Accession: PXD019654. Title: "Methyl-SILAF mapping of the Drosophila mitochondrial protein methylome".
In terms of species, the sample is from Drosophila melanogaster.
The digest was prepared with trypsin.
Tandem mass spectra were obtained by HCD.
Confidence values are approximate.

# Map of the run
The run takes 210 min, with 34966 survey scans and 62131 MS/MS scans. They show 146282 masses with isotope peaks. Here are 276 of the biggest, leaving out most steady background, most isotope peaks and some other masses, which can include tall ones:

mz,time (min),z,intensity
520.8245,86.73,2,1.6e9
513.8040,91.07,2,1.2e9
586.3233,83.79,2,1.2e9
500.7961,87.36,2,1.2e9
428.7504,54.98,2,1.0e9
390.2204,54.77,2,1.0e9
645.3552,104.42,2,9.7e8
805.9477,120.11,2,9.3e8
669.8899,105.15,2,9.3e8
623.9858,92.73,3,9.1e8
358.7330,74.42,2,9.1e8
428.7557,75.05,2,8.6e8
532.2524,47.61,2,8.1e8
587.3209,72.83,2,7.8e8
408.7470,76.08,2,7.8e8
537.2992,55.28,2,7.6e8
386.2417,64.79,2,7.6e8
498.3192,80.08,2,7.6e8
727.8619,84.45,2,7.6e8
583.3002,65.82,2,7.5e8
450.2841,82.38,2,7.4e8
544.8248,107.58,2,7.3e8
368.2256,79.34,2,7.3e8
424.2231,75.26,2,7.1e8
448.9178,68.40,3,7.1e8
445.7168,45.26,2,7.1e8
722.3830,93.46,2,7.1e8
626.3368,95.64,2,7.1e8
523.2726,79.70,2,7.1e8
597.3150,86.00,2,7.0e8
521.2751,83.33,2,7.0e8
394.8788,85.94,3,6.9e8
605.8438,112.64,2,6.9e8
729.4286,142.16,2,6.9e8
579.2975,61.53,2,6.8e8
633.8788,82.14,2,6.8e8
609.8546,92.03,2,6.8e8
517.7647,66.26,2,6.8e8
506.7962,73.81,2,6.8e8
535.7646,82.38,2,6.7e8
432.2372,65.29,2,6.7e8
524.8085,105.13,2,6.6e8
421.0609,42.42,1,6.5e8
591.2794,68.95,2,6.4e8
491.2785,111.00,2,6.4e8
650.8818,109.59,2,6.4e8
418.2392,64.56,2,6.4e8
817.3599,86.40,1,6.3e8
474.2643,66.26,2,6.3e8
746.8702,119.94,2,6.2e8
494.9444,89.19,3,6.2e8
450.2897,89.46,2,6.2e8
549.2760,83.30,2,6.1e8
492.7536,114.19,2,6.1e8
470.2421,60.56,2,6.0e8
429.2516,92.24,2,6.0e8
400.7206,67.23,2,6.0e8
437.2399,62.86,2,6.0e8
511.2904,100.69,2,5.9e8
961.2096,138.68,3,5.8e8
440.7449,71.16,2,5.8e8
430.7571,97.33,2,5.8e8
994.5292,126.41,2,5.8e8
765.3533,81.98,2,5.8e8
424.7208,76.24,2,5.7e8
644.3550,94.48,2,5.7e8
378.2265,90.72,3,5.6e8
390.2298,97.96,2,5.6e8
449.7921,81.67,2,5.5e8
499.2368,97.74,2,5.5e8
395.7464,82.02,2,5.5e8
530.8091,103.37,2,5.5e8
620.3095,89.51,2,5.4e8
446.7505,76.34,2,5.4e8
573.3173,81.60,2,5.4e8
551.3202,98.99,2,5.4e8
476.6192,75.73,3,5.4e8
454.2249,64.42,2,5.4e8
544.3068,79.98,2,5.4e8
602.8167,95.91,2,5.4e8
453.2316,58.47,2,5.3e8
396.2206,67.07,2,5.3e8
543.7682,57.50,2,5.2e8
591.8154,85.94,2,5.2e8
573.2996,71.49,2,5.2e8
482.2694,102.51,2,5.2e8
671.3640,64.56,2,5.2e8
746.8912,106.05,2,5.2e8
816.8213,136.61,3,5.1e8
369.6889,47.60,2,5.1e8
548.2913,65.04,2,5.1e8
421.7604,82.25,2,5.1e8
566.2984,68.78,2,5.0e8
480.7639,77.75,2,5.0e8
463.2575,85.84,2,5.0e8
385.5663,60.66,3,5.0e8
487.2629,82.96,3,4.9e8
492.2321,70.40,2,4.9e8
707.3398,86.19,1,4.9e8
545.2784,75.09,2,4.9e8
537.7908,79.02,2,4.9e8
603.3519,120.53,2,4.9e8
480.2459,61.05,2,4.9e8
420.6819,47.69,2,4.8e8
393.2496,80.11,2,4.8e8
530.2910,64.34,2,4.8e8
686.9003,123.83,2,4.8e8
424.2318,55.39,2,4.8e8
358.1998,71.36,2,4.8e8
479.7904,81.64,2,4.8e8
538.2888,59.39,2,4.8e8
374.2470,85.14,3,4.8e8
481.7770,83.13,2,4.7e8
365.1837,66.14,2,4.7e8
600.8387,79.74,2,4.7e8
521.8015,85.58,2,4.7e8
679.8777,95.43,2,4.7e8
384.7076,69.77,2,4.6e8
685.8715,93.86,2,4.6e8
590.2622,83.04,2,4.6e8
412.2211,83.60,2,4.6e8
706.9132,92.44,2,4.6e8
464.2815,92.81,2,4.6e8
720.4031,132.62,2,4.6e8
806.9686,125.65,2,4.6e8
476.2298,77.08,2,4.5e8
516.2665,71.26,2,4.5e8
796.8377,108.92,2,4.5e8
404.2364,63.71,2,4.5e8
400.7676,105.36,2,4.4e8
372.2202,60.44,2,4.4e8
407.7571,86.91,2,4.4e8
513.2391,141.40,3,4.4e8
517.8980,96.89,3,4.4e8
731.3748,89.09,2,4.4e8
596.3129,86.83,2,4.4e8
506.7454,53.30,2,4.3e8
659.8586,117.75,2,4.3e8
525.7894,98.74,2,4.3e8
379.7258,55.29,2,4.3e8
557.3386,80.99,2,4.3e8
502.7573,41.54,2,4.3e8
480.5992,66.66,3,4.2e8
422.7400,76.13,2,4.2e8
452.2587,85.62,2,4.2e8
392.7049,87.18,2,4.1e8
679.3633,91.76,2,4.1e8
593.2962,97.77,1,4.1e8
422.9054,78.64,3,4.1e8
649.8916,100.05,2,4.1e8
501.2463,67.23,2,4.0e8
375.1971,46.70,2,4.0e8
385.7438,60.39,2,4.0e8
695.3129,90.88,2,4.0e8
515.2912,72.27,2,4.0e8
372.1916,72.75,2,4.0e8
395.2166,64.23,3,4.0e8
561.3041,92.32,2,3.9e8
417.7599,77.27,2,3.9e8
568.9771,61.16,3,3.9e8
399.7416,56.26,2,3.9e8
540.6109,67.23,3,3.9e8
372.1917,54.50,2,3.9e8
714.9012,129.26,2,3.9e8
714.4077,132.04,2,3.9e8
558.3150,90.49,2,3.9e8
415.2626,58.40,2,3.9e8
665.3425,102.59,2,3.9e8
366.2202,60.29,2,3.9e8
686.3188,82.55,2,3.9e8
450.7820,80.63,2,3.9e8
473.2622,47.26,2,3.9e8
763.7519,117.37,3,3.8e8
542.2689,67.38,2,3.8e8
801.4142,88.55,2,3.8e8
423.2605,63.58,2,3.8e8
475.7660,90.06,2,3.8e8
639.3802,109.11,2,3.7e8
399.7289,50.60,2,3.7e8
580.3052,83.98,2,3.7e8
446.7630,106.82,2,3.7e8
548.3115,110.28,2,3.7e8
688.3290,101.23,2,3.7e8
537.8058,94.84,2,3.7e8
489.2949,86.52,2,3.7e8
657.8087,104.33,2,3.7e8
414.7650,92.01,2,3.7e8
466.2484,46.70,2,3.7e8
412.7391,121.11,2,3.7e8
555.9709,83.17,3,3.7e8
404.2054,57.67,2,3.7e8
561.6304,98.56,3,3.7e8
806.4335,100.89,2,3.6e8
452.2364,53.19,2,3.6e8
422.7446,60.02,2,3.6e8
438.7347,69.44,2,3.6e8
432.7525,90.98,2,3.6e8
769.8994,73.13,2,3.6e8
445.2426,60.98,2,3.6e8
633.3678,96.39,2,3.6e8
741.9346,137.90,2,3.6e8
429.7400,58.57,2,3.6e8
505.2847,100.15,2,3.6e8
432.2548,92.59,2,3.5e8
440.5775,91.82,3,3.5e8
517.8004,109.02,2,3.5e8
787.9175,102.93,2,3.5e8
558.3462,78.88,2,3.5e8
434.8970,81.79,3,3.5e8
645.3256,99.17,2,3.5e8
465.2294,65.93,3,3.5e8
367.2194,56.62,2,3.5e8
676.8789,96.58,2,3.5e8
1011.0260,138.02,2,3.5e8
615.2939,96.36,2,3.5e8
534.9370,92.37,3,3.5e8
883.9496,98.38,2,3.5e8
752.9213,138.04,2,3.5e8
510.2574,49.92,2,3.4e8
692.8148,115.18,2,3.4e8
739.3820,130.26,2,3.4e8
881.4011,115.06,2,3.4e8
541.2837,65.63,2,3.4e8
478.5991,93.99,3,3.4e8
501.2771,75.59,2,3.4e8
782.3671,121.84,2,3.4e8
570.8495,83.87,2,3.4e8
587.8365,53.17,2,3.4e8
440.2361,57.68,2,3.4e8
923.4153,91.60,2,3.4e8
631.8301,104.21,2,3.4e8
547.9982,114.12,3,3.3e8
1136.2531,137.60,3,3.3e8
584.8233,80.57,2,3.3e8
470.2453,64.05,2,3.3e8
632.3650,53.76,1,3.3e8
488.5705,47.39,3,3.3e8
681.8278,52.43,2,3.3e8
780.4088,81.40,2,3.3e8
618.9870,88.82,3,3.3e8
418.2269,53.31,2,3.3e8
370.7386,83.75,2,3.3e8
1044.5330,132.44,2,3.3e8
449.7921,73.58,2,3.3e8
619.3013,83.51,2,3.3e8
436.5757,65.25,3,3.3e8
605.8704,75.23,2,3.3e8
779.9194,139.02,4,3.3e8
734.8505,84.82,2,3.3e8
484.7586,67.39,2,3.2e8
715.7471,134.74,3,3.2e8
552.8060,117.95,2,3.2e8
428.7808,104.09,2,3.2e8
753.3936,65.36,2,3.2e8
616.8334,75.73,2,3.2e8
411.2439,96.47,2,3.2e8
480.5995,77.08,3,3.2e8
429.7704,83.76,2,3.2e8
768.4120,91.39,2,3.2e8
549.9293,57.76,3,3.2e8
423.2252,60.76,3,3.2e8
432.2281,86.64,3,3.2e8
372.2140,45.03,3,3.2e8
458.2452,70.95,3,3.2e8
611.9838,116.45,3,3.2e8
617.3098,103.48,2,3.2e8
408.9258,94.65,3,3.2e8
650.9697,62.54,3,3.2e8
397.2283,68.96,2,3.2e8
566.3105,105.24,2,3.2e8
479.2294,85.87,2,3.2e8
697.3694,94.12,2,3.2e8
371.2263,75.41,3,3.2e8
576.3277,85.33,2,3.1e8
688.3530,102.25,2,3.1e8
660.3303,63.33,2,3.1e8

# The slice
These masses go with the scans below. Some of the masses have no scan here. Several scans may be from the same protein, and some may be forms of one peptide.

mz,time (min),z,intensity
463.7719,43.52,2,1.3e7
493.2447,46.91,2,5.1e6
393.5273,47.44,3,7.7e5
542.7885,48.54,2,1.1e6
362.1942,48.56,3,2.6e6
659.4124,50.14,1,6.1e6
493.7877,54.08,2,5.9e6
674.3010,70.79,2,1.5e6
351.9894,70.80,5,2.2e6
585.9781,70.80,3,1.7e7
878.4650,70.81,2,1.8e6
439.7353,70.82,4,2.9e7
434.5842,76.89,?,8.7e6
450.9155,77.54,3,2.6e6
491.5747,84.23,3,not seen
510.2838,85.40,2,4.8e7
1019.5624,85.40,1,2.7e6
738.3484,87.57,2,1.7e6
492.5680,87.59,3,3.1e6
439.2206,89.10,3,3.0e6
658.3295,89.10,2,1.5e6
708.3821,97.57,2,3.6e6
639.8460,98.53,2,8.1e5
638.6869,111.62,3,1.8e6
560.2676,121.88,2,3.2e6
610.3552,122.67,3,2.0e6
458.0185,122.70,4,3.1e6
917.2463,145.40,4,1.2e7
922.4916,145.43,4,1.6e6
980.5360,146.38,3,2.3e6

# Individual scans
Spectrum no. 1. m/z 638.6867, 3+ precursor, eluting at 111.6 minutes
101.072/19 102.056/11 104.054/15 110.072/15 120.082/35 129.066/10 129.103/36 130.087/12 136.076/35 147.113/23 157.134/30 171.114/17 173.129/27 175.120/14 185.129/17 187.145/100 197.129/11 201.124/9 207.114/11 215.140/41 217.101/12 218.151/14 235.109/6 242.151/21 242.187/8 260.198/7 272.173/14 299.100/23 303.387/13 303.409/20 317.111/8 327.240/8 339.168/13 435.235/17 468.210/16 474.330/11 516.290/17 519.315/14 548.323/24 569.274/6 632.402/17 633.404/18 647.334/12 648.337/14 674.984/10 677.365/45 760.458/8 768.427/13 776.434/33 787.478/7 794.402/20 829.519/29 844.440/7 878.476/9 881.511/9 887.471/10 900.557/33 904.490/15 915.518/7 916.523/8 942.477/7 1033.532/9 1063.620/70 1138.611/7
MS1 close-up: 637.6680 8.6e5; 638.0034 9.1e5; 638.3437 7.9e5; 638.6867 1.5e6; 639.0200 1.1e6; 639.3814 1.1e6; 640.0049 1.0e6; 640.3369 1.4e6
Identified fragments: 101.072 imm. Q, 102.056 imm. E, 136.076 imm. Y, 175.120 y1, 242.187 b2, 272.173 y2, 435.235 y3, 548.323 y4, 677.365 y5, 768.427 b8, 776.434 y6, 881.511 b9, 887.471 y7-NH3, 904.490 y7, 1033.532 y8, 1138.611 b11
Candidate: LKTPAADALEQVEIYPR
How sure: high, 99%
Probably co-isolated: TIYAGNAILTLK, charge 2, m/z 639.38; its peaks: 147.113 y1, 215.140 b2, 260.198 y2, 474.330 y4, 829.519 y8, 900.557 y9, 1063.620 y10

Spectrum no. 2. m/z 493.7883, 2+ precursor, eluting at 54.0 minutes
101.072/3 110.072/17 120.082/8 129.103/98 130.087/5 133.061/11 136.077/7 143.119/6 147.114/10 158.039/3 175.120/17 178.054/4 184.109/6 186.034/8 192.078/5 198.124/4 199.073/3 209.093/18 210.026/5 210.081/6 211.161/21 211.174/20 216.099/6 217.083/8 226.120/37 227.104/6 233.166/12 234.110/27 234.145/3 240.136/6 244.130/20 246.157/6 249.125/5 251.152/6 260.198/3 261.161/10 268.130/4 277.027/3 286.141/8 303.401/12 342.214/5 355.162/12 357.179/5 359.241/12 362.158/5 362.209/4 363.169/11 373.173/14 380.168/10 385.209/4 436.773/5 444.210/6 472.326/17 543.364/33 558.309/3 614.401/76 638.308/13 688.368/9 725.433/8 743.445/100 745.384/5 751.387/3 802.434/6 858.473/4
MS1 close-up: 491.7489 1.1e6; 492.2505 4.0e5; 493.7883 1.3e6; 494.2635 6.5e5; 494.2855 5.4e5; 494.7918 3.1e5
Identified fragments: 175.120 y1, 226.120 b2-H2O, 227.104 b2-NH3, 244.130 b2, 246.157 y2, 249.125 b5-H2O^2+, 342.214 y3-NH3, 355.162 b3-H2O, 359.241 y3, 362.209 b7-H2O^2+, 373.173 b3, 385.209 int(EAAI), 444.210 b4, 472.326 y4, 543.364 y5, 614.401 y6, 725.433 y7-H2O, 743.445 y7
Candidate: DKEAAIIAR
How sure: high, 99%

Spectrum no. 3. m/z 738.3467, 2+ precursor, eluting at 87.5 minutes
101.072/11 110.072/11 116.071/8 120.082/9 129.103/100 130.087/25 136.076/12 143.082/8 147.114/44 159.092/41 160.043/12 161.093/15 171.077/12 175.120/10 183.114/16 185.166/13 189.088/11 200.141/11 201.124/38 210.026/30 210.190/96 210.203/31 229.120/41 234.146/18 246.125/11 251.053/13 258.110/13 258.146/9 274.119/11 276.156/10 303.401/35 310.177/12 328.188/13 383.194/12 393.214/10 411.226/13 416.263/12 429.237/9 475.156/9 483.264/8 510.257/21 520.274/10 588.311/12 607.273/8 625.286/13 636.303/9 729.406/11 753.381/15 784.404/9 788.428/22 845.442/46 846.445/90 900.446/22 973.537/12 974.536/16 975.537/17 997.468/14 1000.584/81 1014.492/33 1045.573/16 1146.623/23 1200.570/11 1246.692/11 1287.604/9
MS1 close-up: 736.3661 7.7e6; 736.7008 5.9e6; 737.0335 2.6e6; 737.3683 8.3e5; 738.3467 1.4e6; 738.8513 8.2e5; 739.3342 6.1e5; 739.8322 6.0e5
Identified fragments: 120.082 imm. F, 129.103 y1-H2O, 130.087 y1-NH3, 136.076 imm. Y, 147.114 y1, 159.092 imm. W, 161.093 a2, 171.077 b2-H2O, 189.088 b2, 258.110 b3-H2O, 258.146 y2-H2O, 276.156 y2, 510.257 y4, 607.273 y5-H2O, 625.286 y5, 753.381 y6, 900.446 y7, 997.468 y8-NH3, 1014.492 y8, 1200.570 y9, 1287.604 y10
Candidate: TSSWNFKDYAEK
How sure: high, 99%

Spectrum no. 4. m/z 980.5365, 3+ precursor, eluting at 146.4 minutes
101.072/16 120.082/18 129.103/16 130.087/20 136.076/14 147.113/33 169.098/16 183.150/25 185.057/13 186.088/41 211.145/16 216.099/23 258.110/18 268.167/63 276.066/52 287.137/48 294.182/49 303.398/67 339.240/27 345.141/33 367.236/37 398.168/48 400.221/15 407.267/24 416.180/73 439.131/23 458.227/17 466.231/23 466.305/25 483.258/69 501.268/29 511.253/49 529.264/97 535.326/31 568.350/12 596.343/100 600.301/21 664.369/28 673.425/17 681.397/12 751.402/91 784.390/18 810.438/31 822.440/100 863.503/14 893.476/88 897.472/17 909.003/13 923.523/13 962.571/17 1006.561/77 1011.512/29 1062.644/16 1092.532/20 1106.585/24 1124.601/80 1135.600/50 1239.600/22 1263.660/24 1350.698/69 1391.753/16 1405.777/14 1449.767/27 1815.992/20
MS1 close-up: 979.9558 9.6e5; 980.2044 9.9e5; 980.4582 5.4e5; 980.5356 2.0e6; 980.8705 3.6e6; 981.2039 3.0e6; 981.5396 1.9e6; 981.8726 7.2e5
Identified fragments: 101.072 imm. Q, 120.082 imm. F, 129.103 y1-H2O, 130.087 y1-NH3, 147.113 y1, 169.098 int(PA), 183.150 int(IP-CO), 186.088 int(GQ), 211.145 int(IP), 216.099 int(SQ), 258.110 int(QE), 268.167 y4^2+, 287.137 int(TGQ), 294.182 y2, 345.141 int(SQE), 367.236 int(PLGV), 398.168 b4-H2O, 400.221 int(TGQI), 407.267 y3, 416.180 b4, 458.227 int(SQEL), 466.305 int(PLGVV), 483.258 int(PASIN), 501.268 a5, 511.253 b5-H2O, 529.264 b5, 535.326 y4, 596.343 int(PASINI), 664.369 y5, 751.402 y6, 784.390 b8, 822.440 y7, 893.476 y8, 897.472 b9, 1006.561 y9, 1011.512 b10, 1106.585 b11-H2O, 1124.601 b11, 1135.600 y10, 1263.660 y11, 1350.698 y12, 1391.753 b14, 1405.777 y27^2+, 1449.767 y13, 1815.992 y17
Candidate: ETGQIPASINIPLGVVSQELAASEQLFK
How sure: high, 99%

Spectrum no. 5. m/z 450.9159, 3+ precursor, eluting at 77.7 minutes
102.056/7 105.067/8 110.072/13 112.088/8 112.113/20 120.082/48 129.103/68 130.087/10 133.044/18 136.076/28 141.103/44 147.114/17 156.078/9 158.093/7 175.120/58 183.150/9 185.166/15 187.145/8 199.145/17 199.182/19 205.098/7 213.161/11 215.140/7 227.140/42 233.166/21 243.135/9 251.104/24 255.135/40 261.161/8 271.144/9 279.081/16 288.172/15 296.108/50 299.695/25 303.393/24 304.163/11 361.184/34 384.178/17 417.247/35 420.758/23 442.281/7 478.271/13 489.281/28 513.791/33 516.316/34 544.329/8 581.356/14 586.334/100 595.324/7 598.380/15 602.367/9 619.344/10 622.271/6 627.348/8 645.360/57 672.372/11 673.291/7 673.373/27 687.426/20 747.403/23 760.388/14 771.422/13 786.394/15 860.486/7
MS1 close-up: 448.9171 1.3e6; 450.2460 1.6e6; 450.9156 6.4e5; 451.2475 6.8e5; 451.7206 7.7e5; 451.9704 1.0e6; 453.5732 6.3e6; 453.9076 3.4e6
Identified fragments: 102.056 imm. E, 120.082 imm. F, 129.103 y1-H2O, 130.087 y1-NH3, 147.114 y1, 233.166 a2, 261.161 b2, 619.344 y6, 672.372 y7-H2O, 747.403 y8, 860.486 y9
Candidate: LFETLGASEAGKK
How sure: fairly high, 90%

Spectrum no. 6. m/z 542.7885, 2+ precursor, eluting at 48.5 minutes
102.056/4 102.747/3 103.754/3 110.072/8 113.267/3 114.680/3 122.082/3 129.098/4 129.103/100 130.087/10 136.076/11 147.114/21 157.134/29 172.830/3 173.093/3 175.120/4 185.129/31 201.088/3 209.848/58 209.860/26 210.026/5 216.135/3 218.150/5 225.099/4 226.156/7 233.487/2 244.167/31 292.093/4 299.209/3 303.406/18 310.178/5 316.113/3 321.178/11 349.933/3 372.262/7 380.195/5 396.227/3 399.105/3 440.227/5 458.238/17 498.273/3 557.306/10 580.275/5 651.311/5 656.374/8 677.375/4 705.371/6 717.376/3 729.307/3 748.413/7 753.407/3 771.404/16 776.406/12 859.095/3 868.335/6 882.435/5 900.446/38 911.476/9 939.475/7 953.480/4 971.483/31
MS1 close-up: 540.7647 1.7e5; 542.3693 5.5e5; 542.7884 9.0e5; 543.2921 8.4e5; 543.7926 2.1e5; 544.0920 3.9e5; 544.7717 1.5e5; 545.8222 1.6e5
Identified fragments: 102.056 imm. E, 110.072 imm. H, 129.103 y1-H2O, 130.087 y1-NH3, 147.114 y1, 157.134 a2, 185.129 b2, 216.135 y2-H2O, 316.113 int(AED), 321.178 y3, 440.227 y4-H2O, 458.238 y4, 557.306 y5, 656.374 y6, 771.404 y7, 882.435 y8-H2O, 900.446 y8, 953.480 y9-H2O, 971.483 y9
Candidate: IAEDVVHSSK
How sure: high, 99%

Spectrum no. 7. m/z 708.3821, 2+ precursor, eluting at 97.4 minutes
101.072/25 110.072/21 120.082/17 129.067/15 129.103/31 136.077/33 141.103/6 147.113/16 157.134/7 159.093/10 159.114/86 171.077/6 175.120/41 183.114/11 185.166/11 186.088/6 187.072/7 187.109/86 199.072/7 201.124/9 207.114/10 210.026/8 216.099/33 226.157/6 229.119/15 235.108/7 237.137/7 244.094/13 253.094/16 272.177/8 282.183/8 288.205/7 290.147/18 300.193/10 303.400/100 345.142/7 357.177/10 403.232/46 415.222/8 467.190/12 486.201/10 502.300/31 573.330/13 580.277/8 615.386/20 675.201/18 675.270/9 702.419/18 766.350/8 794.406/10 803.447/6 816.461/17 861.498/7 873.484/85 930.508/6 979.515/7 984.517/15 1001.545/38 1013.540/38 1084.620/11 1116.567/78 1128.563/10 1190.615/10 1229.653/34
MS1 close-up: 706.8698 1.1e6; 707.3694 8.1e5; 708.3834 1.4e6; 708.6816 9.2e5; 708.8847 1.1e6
Identified fragments: 101.072 imm. Q, 159.114 a2, 175.120 y1, 183.114 int(SL-H2O), 186.088 int(QG), 187.109 b2, 201.124 int(SL), 216.099 int(DQ-CO), 229.119 int(LD), 244.094 int(DQ), 282.183 b3-H2O, 290.147 y2, 300.193 b3, 357.177 int(LDQ), 403.232 y3, 415.222 b4, 502.300 y4, 615.386 y5, 702.419 y6, 816.461 y7, 873.484 y8, 984.517 y9-NH3, 1001.545 y9, 1013.540 b10, 1116.567 y10, 1229.653 y11
Candidate: SVLDQGNSLVLDR
How sure: high, 99%

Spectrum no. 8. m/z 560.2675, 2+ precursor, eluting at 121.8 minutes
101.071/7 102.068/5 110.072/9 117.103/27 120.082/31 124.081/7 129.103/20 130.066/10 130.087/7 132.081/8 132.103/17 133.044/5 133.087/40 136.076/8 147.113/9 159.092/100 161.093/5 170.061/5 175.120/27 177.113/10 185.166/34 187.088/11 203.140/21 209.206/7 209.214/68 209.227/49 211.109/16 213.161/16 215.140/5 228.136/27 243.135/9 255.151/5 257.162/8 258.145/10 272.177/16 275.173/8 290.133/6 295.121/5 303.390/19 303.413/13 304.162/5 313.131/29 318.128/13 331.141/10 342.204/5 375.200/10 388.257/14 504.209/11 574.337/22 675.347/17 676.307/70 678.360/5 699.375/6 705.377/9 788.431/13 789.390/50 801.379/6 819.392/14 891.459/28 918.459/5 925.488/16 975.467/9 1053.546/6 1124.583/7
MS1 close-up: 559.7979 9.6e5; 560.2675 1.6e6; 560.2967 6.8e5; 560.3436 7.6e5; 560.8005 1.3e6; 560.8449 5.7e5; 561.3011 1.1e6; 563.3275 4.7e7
Identified fragments: 159.092 imm. W, 175.120 y1, 304.162 y2, 313.131 b3-H2O, 331.141 b3, 375.200 y3, 676.307 y5, 789.390 y6, 975.467 y7
Candidate: GSWLDWAER
How sure: high, 99%

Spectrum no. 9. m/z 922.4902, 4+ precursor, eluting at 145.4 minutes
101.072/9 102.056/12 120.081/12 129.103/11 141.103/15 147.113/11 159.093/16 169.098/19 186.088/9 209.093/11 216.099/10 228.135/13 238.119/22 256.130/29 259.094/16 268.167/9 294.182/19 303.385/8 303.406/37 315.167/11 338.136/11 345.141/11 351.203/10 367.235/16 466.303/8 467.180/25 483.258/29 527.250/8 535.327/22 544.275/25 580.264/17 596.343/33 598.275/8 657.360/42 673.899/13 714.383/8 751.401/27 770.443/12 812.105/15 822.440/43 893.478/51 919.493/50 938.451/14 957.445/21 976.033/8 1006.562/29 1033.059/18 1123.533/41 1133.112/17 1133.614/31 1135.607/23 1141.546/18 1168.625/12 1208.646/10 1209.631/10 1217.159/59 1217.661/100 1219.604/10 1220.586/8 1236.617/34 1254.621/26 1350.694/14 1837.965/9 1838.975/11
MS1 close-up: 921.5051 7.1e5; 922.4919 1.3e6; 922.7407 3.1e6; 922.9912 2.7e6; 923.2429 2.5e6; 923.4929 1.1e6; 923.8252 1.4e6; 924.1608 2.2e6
Identified fragments: -
Candidate: unidentified

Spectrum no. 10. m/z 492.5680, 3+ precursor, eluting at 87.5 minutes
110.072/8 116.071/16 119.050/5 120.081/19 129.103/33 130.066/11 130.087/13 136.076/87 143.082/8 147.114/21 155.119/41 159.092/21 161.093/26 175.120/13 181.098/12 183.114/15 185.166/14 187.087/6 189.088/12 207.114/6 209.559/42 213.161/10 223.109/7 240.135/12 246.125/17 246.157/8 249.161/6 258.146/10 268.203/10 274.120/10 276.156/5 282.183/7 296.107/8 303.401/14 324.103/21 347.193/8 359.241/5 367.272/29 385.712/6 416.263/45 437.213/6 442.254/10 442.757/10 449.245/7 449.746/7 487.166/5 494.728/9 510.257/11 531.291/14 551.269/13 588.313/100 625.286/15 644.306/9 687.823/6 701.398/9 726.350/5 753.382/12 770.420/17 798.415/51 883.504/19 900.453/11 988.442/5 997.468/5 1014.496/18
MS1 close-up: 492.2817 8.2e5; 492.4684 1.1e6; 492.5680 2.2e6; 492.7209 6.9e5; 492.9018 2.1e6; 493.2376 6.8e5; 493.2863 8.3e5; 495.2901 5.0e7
Same neutral mass as scan 3, at another charge and at about the same time. The peaks in common include that scan's b2, y1, y2, y4, y5, y6, y7 and y8.
Identified fragments: 120.081 imm. F, 129.103 y1-H2O, 130.087 y1-NH3, 136.076 imm. Y, 147.114 y1, 159.092 imm. W, 161.093 a2, 189.088 b2, 258.146 y2-H2O, 276.156 y2, 347.193 y3, 510.257 y4, 625.286 y5, 644.306 y10^2+, 687.823 y11^2+, 753.382 y6, 900.453 y7, 997.468 y8-NH3, 1014.496 y8
Candidate: TSSWNFKDYAEK
How sure: high, 99%

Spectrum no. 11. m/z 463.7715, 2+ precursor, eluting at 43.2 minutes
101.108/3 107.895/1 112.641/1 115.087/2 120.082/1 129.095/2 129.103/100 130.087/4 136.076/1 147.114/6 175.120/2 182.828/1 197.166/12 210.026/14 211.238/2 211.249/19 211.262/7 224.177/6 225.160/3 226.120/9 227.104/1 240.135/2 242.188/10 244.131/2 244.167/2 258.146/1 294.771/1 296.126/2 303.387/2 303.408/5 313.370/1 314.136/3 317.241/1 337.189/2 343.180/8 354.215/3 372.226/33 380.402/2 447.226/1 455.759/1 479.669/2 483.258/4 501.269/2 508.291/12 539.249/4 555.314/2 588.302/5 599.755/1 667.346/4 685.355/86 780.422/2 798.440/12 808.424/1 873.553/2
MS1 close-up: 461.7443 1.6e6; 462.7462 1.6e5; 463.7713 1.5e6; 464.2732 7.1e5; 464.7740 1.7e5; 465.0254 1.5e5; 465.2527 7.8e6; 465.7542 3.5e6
Identified fragments: 101.108 a1, 129.103 y1-H2O, 130.087 y1-NH3, 147.114 y1, 224.177 b2-H2O, 225.160 b2-NH3, 226.120 int(PQ), 227.104 int(EP), 242.188 b2, 258.146 y2-NH3, 296.126 int(PSE-H2O), 314.136 int(PSE), 343.180 y6^2+, 354.215 y3-H2O, 372.226 y3, 483.258 y4-H2O, 501.269 y4, 539.249 int(PSEPQ), 555.314 b5, 588.302 y5, 667.346 y6-H2O, 685.355 y6, 780.422 b7, 798.440 y7
Candidate: KLPSEPQK
How sure: high, 99%

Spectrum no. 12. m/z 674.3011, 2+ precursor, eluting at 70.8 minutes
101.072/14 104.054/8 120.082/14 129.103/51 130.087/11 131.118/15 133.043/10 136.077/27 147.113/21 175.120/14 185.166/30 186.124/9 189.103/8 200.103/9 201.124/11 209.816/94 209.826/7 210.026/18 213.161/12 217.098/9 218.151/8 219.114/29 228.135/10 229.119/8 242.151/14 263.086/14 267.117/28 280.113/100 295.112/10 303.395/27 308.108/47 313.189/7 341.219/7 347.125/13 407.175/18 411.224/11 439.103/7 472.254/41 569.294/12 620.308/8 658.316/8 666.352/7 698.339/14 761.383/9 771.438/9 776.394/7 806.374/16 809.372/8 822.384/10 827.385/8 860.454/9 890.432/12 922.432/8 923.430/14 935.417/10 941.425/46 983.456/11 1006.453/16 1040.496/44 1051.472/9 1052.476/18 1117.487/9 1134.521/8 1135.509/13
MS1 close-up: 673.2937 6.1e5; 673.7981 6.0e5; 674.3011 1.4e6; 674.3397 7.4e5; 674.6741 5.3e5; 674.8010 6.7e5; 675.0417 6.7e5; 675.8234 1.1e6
Identified fragments: 120.082 imm. F, 129.103 y1-H2O, 130.087 y1-NH3, 133.043 a1, 136.077 imm. Y, 147.113 y1, 280.113 a2, 308.108 b2, 407.175 b3, 411.224 y3, 569.294 y5, 698.339 y6, 809.372 y7-H2O, 827.385 y7, 941.425 y8, 1040.496 y9
Candidate: C(cam)FVNEEGTYTK
How sure: high, 99%

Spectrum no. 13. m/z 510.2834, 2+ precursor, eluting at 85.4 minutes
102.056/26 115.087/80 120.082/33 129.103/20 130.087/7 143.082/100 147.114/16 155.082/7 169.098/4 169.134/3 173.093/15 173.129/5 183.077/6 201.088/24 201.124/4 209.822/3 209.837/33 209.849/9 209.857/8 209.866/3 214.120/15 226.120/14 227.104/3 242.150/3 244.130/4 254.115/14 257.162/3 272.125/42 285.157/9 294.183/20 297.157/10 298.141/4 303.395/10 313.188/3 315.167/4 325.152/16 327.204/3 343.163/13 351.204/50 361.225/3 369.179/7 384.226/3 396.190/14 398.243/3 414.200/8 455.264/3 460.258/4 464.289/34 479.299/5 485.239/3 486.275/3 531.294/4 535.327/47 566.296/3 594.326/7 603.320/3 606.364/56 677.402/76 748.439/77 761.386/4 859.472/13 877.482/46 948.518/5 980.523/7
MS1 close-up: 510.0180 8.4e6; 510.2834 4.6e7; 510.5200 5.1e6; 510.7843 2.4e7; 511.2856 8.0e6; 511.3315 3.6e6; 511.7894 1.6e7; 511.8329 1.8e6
Identified fragments: 102.056 imm. E, 115.087 a2, 120.082 imm. F, 129.103 y1-H2O, 130.087 y1-NH3, 143.082 b2, 147.114 y1, 173.093 int(AE-CO), 183.077 int(AE-H2O), 201.088 int(AE), 214.120 int(AAA), 242.150 int(ALG), 244.130 a3, 254.115 b3-H2O, 272.125 b3, 285.157 int(AAAA), 294.183 y2, 313.188 int(AALG), 315.167 a4, 325.152 b4-H2O, 327.204 int(AAAL), 343.163 b4, 351.204 y3, 396.190 b5-H2O, 414.200 b5, 464.289 y4, 485.239 b6, 535.327 y5, 606.364 y6, 677.402 y7, 748.439 y8, 859.472 y9-H2O, 877.482 y9, 948.518 y10
Candidate: AAEAAAALGFK
How sure: high, 99%

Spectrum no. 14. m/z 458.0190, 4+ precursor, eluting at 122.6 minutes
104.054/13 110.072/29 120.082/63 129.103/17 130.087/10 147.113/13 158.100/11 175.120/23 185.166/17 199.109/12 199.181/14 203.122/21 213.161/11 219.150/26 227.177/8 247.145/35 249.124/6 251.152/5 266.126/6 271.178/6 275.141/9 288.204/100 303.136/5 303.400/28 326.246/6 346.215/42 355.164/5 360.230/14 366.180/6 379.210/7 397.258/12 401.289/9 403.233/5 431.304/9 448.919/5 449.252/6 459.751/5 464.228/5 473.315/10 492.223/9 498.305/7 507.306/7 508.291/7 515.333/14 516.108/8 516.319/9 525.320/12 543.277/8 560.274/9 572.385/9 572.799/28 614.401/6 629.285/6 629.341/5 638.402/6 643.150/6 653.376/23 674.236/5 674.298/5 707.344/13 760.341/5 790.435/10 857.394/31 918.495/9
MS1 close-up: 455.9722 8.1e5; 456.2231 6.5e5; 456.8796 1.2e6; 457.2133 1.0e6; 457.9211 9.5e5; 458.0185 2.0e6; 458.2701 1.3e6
Identified fragments: 110.072 imm. H, 120.082 imm. F, 175.120 y1, 185.166 int(VI-CO), 199.181 int(II-CO), 213.161 int(VI), 219.150 a2, 227.177 int(II), 247.145 b2, 251.152 int(HL), 266.126 int(GAH), 271.178 y2-NH3, 288.204 y2, 326.246 int(VII), 346.215 b3, 355.164 int(PEGA), 360.230 int(FVI), 366.180 int(HLD), 403.233 y3, 459.751 y8^2+, 473.315 int(FVII), 492.223 int(PEGAH), 498.305 y4-H2O, 516.319 y4, 572.385 b5, 572.799 y10^2+, 629.285 int(PEGAHH), 629.341 y11^2+, 653.376 y5, 790.435 y6, 918.495 y8
Candidate: VFVIILPEGAHHLDLR
How sure: high, 99%

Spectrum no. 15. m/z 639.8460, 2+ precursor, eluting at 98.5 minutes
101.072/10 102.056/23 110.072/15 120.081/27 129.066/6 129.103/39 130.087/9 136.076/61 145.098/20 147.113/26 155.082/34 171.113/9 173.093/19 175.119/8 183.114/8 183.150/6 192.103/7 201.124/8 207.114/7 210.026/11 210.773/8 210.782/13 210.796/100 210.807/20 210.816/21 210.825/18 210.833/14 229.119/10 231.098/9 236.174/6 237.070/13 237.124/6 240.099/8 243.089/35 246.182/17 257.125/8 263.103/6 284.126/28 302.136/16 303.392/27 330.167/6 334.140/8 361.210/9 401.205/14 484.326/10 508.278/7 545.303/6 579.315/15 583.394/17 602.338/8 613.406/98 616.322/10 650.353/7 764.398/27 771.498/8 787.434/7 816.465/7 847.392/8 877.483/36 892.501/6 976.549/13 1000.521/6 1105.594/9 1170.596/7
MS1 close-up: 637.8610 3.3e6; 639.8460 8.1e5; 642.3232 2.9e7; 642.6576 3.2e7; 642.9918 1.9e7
Identified fragments: 102.056 imm. E, 120.081 imm. F, 129.103 y1-H2O, 130.087 y1-NH3, 145.098 a2, 147.113 y1, 155.082 b2-H2O, 173.093 b2, 246.182 y2, 257.125 int(NAA), 284.126 b3-H2O, 302.136 b3, 330.167 int(TEV), 334.140 int(AFD), 361.210 y3, 401.205 b4, 508.278 y4, 579.315 y5, 650.353 y6, 764.398 y7, 877.483 y8, 976.549 y9, 1105.594 y10
Candidate: ATEVINAAFDVK picked at isotope +1
How sure: high, 99%

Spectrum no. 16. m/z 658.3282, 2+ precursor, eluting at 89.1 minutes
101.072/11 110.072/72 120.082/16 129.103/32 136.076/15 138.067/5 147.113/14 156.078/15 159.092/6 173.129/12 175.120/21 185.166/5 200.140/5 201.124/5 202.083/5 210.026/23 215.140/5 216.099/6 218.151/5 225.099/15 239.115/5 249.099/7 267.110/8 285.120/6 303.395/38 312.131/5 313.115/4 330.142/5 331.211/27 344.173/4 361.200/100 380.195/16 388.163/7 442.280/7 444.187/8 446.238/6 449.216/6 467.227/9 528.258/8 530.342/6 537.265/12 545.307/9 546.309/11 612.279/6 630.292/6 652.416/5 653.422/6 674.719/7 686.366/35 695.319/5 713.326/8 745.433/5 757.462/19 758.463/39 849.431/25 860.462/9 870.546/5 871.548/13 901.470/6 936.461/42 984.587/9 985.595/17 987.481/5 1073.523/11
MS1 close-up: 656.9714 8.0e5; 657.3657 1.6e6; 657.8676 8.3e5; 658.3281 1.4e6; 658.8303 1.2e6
Identified fragments: 110.072 imm. H, 136.076 imm. Y, 159.092 imm. W, 175.120 y1, 215.140 a2, 225.099 int(HS), 239.115 int(EH-CO), 249.099 int(EH-H2O), 267.110 int(EH), 344.173 y2-NH3, 361.200 y2, 380.195 b3, 388.163 int(HSY), 449.216 b4-H2O, 467.227 b4, 528.258 y8-H2O^2+, 537.265 y8^2+, 612.279 b5-H2O, 630.292 b5, 686.366 y5, 849.431 y6, 936.461 y7, 1073.523 y8
Candidate: LEHSYPIDWR
How sure: high, 99%
Probably co-isolated: NSQNIVLVDGVR, charge 2, m/z 657.37; its peaks: 202.083 b2, 330.142 b3, 331.211 y3, 444.187 b4, 446.238 y4, 545.307 y5, 757.462 y7, 870.546 y8, 984.587 y9

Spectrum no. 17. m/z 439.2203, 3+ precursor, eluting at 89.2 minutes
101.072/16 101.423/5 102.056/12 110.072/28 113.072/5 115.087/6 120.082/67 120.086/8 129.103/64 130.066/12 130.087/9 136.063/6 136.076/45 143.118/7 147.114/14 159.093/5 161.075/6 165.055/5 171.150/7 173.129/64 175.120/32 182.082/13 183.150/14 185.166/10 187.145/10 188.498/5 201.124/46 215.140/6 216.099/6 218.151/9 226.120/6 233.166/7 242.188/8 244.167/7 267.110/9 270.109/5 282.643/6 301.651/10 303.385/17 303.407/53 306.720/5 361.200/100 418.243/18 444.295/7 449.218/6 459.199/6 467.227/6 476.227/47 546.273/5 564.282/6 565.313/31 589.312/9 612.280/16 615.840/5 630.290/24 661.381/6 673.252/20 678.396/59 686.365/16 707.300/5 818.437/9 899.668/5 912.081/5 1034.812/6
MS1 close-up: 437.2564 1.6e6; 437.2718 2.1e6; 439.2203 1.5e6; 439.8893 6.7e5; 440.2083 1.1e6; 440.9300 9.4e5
The same neutral mass as scan 16, in a different charge state and at about the same time. Shared peaks include scan 16's b4, b5, y1, y2 and y5.
Identified fragments: 102.056 imm. E, 110.072 imm. H, 136.076 imm. Y, 159.093 imm. W, 175.120 y1, 215.140 a2, 361.200 y2, 449.218 b4-H2O, 459.199 y3-NH3, 467.227 b4, 476.227 y3, 589.312 y4, 612.280 b5-H2O, 630.290 b5, 686.365 y5
Candidate: LEHSYPIDWR
How sure: high, 99%

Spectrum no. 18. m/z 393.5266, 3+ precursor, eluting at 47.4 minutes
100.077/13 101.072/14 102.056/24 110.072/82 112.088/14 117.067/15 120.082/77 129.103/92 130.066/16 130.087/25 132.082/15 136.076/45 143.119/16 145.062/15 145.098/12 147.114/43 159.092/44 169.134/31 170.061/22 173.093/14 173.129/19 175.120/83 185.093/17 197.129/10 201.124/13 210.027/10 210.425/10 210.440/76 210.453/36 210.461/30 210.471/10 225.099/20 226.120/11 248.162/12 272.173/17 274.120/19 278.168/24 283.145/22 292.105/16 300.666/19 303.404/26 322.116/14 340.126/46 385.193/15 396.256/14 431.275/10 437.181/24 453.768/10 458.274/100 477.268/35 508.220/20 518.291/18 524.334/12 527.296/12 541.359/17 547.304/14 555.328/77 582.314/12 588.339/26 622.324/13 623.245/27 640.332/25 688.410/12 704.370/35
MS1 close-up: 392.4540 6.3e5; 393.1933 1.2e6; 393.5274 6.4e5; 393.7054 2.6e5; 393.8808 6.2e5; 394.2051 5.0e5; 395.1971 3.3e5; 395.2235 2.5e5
Identified fragments: 110.072 imm. H, 112.088 imm. R-NH3, 175.120 y1, 225.099 b2, 278.168 y5^2+, 322.116 b3-H2O, 340.126 b3, 437.181 b4, 458.274 y4, 508.220 b5, 555.328 y5, 623.245 b6
Candidate: HSDPADPPSVR picked at isotope +1
How sure: high, 99%

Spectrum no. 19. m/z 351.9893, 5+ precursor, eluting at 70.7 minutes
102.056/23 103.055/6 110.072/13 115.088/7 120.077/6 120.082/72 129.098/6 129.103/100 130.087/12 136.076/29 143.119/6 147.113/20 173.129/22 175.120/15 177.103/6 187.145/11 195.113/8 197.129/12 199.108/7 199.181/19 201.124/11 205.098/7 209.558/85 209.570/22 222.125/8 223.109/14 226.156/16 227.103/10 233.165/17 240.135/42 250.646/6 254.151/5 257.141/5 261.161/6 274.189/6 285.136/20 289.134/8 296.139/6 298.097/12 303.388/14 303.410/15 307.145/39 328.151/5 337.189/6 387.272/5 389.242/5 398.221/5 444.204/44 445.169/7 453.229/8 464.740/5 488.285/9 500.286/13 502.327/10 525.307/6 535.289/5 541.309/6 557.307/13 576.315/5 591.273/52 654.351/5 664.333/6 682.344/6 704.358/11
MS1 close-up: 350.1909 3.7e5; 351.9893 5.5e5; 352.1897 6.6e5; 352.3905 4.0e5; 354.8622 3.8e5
Identified fragments: 102.056 a1, 110.072 imm. H, 120.082 imm. F, 129.103 y1-H2O, 130.087 y1-NH3, 147.113 y1, 240.135 b2-H2O, 289.134 y2-H2O, 296.139 y4^2+, 307.145 y2, 328.151 int(PET), 337.189 b3-H2O, 398.221 int(IFH), 444.204 y3, 445.169 int(FHC(cam)), 464.740 y7-H2O^2+, 591.273 y4, 682.344 int(PKPETE), 704.358 y5
Candidate: EKPKPETEIIFHC(cam)K
How sure: fairly high, 90%

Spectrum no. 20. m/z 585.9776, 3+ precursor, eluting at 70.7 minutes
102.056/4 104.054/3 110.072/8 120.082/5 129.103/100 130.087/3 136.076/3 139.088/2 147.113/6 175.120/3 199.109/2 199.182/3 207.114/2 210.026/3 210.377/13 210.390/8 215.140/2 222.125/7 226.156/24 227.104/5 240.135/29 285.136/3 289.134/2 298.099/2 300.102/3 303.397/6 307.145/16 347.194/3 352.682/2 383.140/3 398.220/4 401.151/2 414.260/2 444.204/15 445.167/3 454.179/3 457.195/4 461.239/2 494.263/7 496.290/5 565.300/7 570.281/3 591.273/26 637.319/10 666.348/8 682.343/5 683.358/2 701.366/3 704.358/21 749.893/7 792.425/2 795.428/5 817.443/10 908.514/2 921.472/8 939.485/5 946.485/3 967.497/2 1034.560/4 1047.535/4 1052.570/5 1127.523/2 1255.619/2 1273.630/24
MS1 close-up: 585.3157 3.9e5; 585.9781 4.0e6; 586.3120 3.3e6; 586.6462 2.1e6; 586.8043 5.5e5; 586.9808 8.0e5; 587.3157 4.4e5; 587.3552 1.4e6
Same neutral mass as scan 19, in a different charge state and at about the same time. Shared peaks include scan 19's y1, y2, y3, y4 and y5.
Identified fragments: 102.056 a1, 110.072 imm. H, 120.082 imm. F, 129.103 y1-H2O, 130.087 y1-NH3, 147.113 y1, 199.109 int(PE-CO), 226.156 int(KP), 227.104 int(PE), 240.135 b2-H2O, 285.136 int(FH), 289.134 y2-H2O, 298.099 int(HC(cam)), 307.145 y2, 352.682 y5^2+, 398.220 int(IFH), 444.204 y3, 445.167 int(FHC(cam)), 457.195 int(PETE), 461.239 b8-H2O^2+, 570.281 int(PETEI), 591.273 y4, 637.319 y10^2+, 682.343 int(PKPETE), 701.366 y11^2+, 704.358 y5, 749.893 y12^2+, 792.425 b7-H2O, 817.443 y6, 921.472 b8-H2O, 939.485 b8, 946.485 y7, 1034.560 b9-H2O, 1047.535 y8, 1052.570 b9, 1255.619 y10-H2O, 1273.630 y10
Candidate: EKPKPETEIIFHC(cam)K
How sure: high, 99%

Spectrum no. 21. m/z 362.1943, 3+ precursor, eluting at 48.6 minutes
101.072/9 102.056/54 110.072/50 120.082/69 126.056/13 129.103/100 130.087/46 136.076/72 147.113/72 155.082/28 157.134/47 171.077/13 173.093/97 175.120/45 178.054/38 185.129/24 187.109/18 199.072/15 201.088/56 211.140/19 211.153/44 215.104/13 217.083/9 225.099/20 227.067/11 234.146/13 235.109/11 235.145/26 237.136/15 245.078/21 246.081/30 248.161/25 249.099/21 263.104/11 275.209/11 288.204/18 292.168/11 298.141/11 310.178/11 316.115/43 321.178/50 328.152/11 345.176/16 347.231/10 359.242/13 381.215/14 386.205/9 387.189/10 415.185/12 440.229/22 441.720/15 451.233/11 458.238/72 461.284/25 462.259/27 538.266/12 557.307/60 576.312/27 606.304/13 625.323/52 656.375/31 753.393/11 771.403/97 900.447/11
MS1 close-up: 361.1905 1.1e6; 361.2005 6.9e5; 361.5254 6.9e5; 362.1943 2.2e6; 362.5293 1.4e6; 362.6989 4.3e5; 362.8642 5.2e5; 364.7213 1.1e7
The same neutral mass as scan 6, at another charge and at about the same time. The peaks in common include scan 6's b2, y1, y3, y4, y5, y6, y7 and y8.
Identified fragments: 102.056 imm. E, 110.072 imm. H, 129.103 y1-H2O, 130.087 y1-NH3, 147.113 y1, 157.134 a2, 185.129 b2, 234.146 y2, 316.115 int(AED), 321.178 y3, 386.205 y7^2+, 415.185 int(AEDV), 440.229 y4-H2O, 441.720 y8-H2O^2+, 451.233 int(DVVH), 458.238 y4, 557.307 y5, 656.375 y6, 753.393 y7-H2O, 771.403 y7, 900.447 y8
Candidate: IAEDVVHSSK
How sure: high, 99%

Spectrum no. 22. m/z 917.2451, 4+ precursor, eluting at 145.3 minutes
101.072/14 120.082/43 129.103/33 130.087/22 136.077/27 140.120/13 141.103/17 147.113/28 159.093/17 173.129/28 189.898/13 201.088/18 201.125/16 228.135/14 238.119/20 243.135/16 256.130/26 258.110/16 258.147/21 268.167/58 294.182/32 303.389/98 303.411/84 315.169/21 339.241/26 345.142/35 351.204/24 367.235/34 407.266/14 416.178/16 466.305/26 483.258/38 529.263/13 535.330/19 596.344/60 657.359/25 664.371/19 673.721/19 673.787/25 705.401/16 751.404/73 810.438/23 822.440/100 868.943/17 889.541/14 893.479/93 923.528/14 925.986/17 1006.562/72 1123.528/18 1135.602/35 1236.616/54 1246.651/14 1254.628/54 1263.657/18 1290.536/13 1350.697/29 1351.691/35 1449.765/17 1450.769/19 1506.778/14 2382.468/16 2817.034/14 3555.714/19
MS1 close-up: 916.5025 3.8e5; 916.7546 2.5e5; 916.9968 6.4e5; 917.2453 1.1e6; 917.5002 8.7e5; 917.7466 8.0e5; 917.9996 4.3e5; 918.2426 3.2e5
Identified fragments: 101.072 imm. Q, 120.082 imm. F, 129.103 y1-H2O, 130.087 y1-NH3, 147.113 y1, 173.129 int(SI-CO), 201.125 int(SI), 228.135 int(IN), 238.119 int(PAS-H2O), 243.135 int(EL), 256.130 int(PAS), 258.110 int(QE), 258.147 int(KE), 268.167 y4^2+, 294.182 y2, 315.169 int(SIN), 345.142 int(SQE), 367.235 int(PLGV), 407.266 y3, 416.178 int(ETGQ), 466.305 int(PLGVV), 483.258 int(PASIN), 535.330 y4, 596.344 int(PASINI), 664.371 y5, 751.404 y6, 822.440 y7, 868.943 b16^2+, 893.479 y8, 1006.562 y9, 1123.528 b10-H2O, 1135.602 y10, 1236.616 b11-H2O, 1246.651 y11-NH3, 1254.628 b11, 1263.657 y11, 1350.697 y12, 1351.691 b12, 1449.765 y13, 1450.769 y13 isotope
Candidate: EPEELKETGQIPASINIPLGVVSQELAASEQLFK picked at isotope +1
How sure: fairly high, 90%

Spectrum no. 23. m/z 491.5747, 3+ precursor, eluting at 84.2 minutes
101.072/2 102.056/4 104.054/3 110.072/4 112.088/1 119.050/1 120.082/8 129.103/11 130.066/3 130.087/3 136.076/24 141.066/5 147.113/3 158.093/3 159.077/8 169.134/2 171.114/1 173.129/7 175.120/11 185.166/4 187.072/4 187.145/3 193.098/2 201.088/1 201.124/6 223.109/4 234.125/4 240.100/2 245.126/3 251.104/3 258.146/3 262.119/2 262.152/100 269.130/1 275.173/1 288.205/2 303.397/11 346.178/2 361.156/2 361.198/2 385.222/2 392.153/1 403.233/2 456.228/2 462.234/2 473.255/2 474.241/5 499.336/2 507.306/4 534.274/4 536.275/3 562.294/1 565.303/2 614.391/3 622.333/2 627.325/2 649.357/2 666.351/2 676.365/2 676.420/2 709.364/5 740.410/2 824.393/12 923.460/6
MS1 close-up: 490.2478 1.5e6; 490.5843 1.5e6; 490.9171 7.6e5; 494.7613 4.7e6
Identified fragments: 102.056 imm. E, 112.088 imm. R-NH3, 120.082 imm. F, 136.076 imm. Y, 158.093 y1-NH3, 159.077 a2, 175.120 y1, 187.072 b2, 346.178 y6-H2O^2+, 462.234 y8^2+, 507.306 y4, 562.294 y10^2+, 622.333 y5, 709.364 y6, 824.393 y7, 923.460 y8
Candidate: GEYSLVDSDGFKR
How sure: high, 99%

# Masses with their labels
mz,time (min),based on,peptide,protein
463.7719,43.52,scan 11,KLPSEPQK,"Uncharacterized protein, isoform C (Q9VCD9)"
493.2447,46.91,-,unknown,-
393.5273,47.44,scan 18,HSDPADPPSVR picked at isotope +1,38C.55
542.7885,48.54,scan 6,IAEDVVHSSK,isoleucine--tRNA ligase (C4XVL0)
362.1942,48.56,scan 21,IAEDVVHSSK,isoleucine--tRNA ligase (C4XVL0)
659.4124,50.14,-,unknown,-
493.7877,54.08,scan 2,DKEAAIIAR,38C.55
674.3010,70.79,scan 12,C(cam)FVNEEGTYTK,isoleucine--tRNA ligase (C4XVL0)
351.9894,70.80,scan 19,EKPKPETEIIFHC(cam)K,"Uncharacterized protein, isoform C (Q9VCD9)"
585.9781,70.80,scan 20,EKPKPETEIIFHC(cam)K,"Uncharacterized protein, isoform C (Q9VCD9)"
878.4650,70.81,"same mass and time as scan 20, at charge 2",EKPKPETEIIFHC(cam)K,"Uncharacterized protein, isoform C (Q9VCD9)"
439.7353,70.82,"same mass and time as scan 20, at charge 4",EKPKPETEIIFHC(cam)K,"Uncharacterized protein, isoform C (Q9VCD9)"
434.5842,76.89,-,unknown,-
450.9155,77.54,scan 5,LFETLGASEAGKK,38C.55
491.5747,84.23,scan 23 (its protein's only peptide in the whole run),GEYSLVDSDGFKR,Cpr5C (rests on one peptide)
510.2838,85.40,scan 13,AAEAAAALGFK,"Uncharacterized protein, isoform C (Q9VCD9)"
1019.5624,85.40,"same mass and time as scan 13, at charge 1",AAEAAAALGFK,"Uncharacterized protein, isoform C (Q9VCD9)"
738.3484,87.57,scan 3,TSSWNFKDYAEK,38C.55
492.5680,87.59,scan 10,TSSWNFKDYAEK,38C.55
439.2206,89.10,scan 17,LEHSYPIDWR,isoleucine--tRNA ligase (C4XVL0)
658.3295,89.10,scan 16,LEHSYPIDWR,isoleucine--tRNA ligase (C4XVL0)
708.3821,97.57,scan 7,SVLDQGNSLVLDR,isoleucine--tRNA ligase (C4XVL0)
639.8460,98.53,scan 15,ATEVINAAFDVK picked at isotope +1,isoleucine--tRNA ligase (C4XVL0)
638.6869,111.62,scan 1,LKTPAADALEQVEIYPR,isoleucine--tRNA ligase (C4XVL0)
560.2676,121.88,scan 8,GSWLDWAER,"Uncharacterized protein, isoform C (Q9VCD9)"
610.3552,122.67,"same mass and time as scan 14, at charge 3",VFVIILPEGAHHLDLR,38C.55
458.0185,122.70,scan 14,VFVIILPEGAHHLDLR,38C.55
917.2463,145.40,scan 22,EPEELKETGQIPASINIPLGVVSQELAASEQLFK picked at isotope +1,"Uncharacterized protein, isoform C (Q9VCD9)"
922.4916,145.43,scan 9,unknown,-
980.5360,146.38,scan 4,ETGQIPASINIPLGVVSQELAASEQLFK,"Uncharacterized protein, isoform C (Q9VCD9)"

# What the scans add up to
- Scans 1, 6, 7, 12, 15, 16, 17 and 21: 6 peptides of isoleucine--tRNA ligase (CG5414-RA, C4XVL0). These scans cover residues 383-393, 403-435, 455-471 and 832-843 of its 946 residues.
- Scans 2, 3, 5, 10, 14 and 18: 5 peptides of Lysosomal Pro-X carboxypeptidase (38C.55, Q9VIM0). These scans cover residues 231-243, 369-380, 432-458 and 462-470 of its 475 residues.
- Scans 4, 8, 11, 13, 19, 20 and 22: 6 peptides of Uncharacterized protein, isoform C (BcDNA:RE30346, Q9VCD9). These scans cover residues 50-57, 64-97, 103-116, 124-134 and 141-149 of its 154 residues.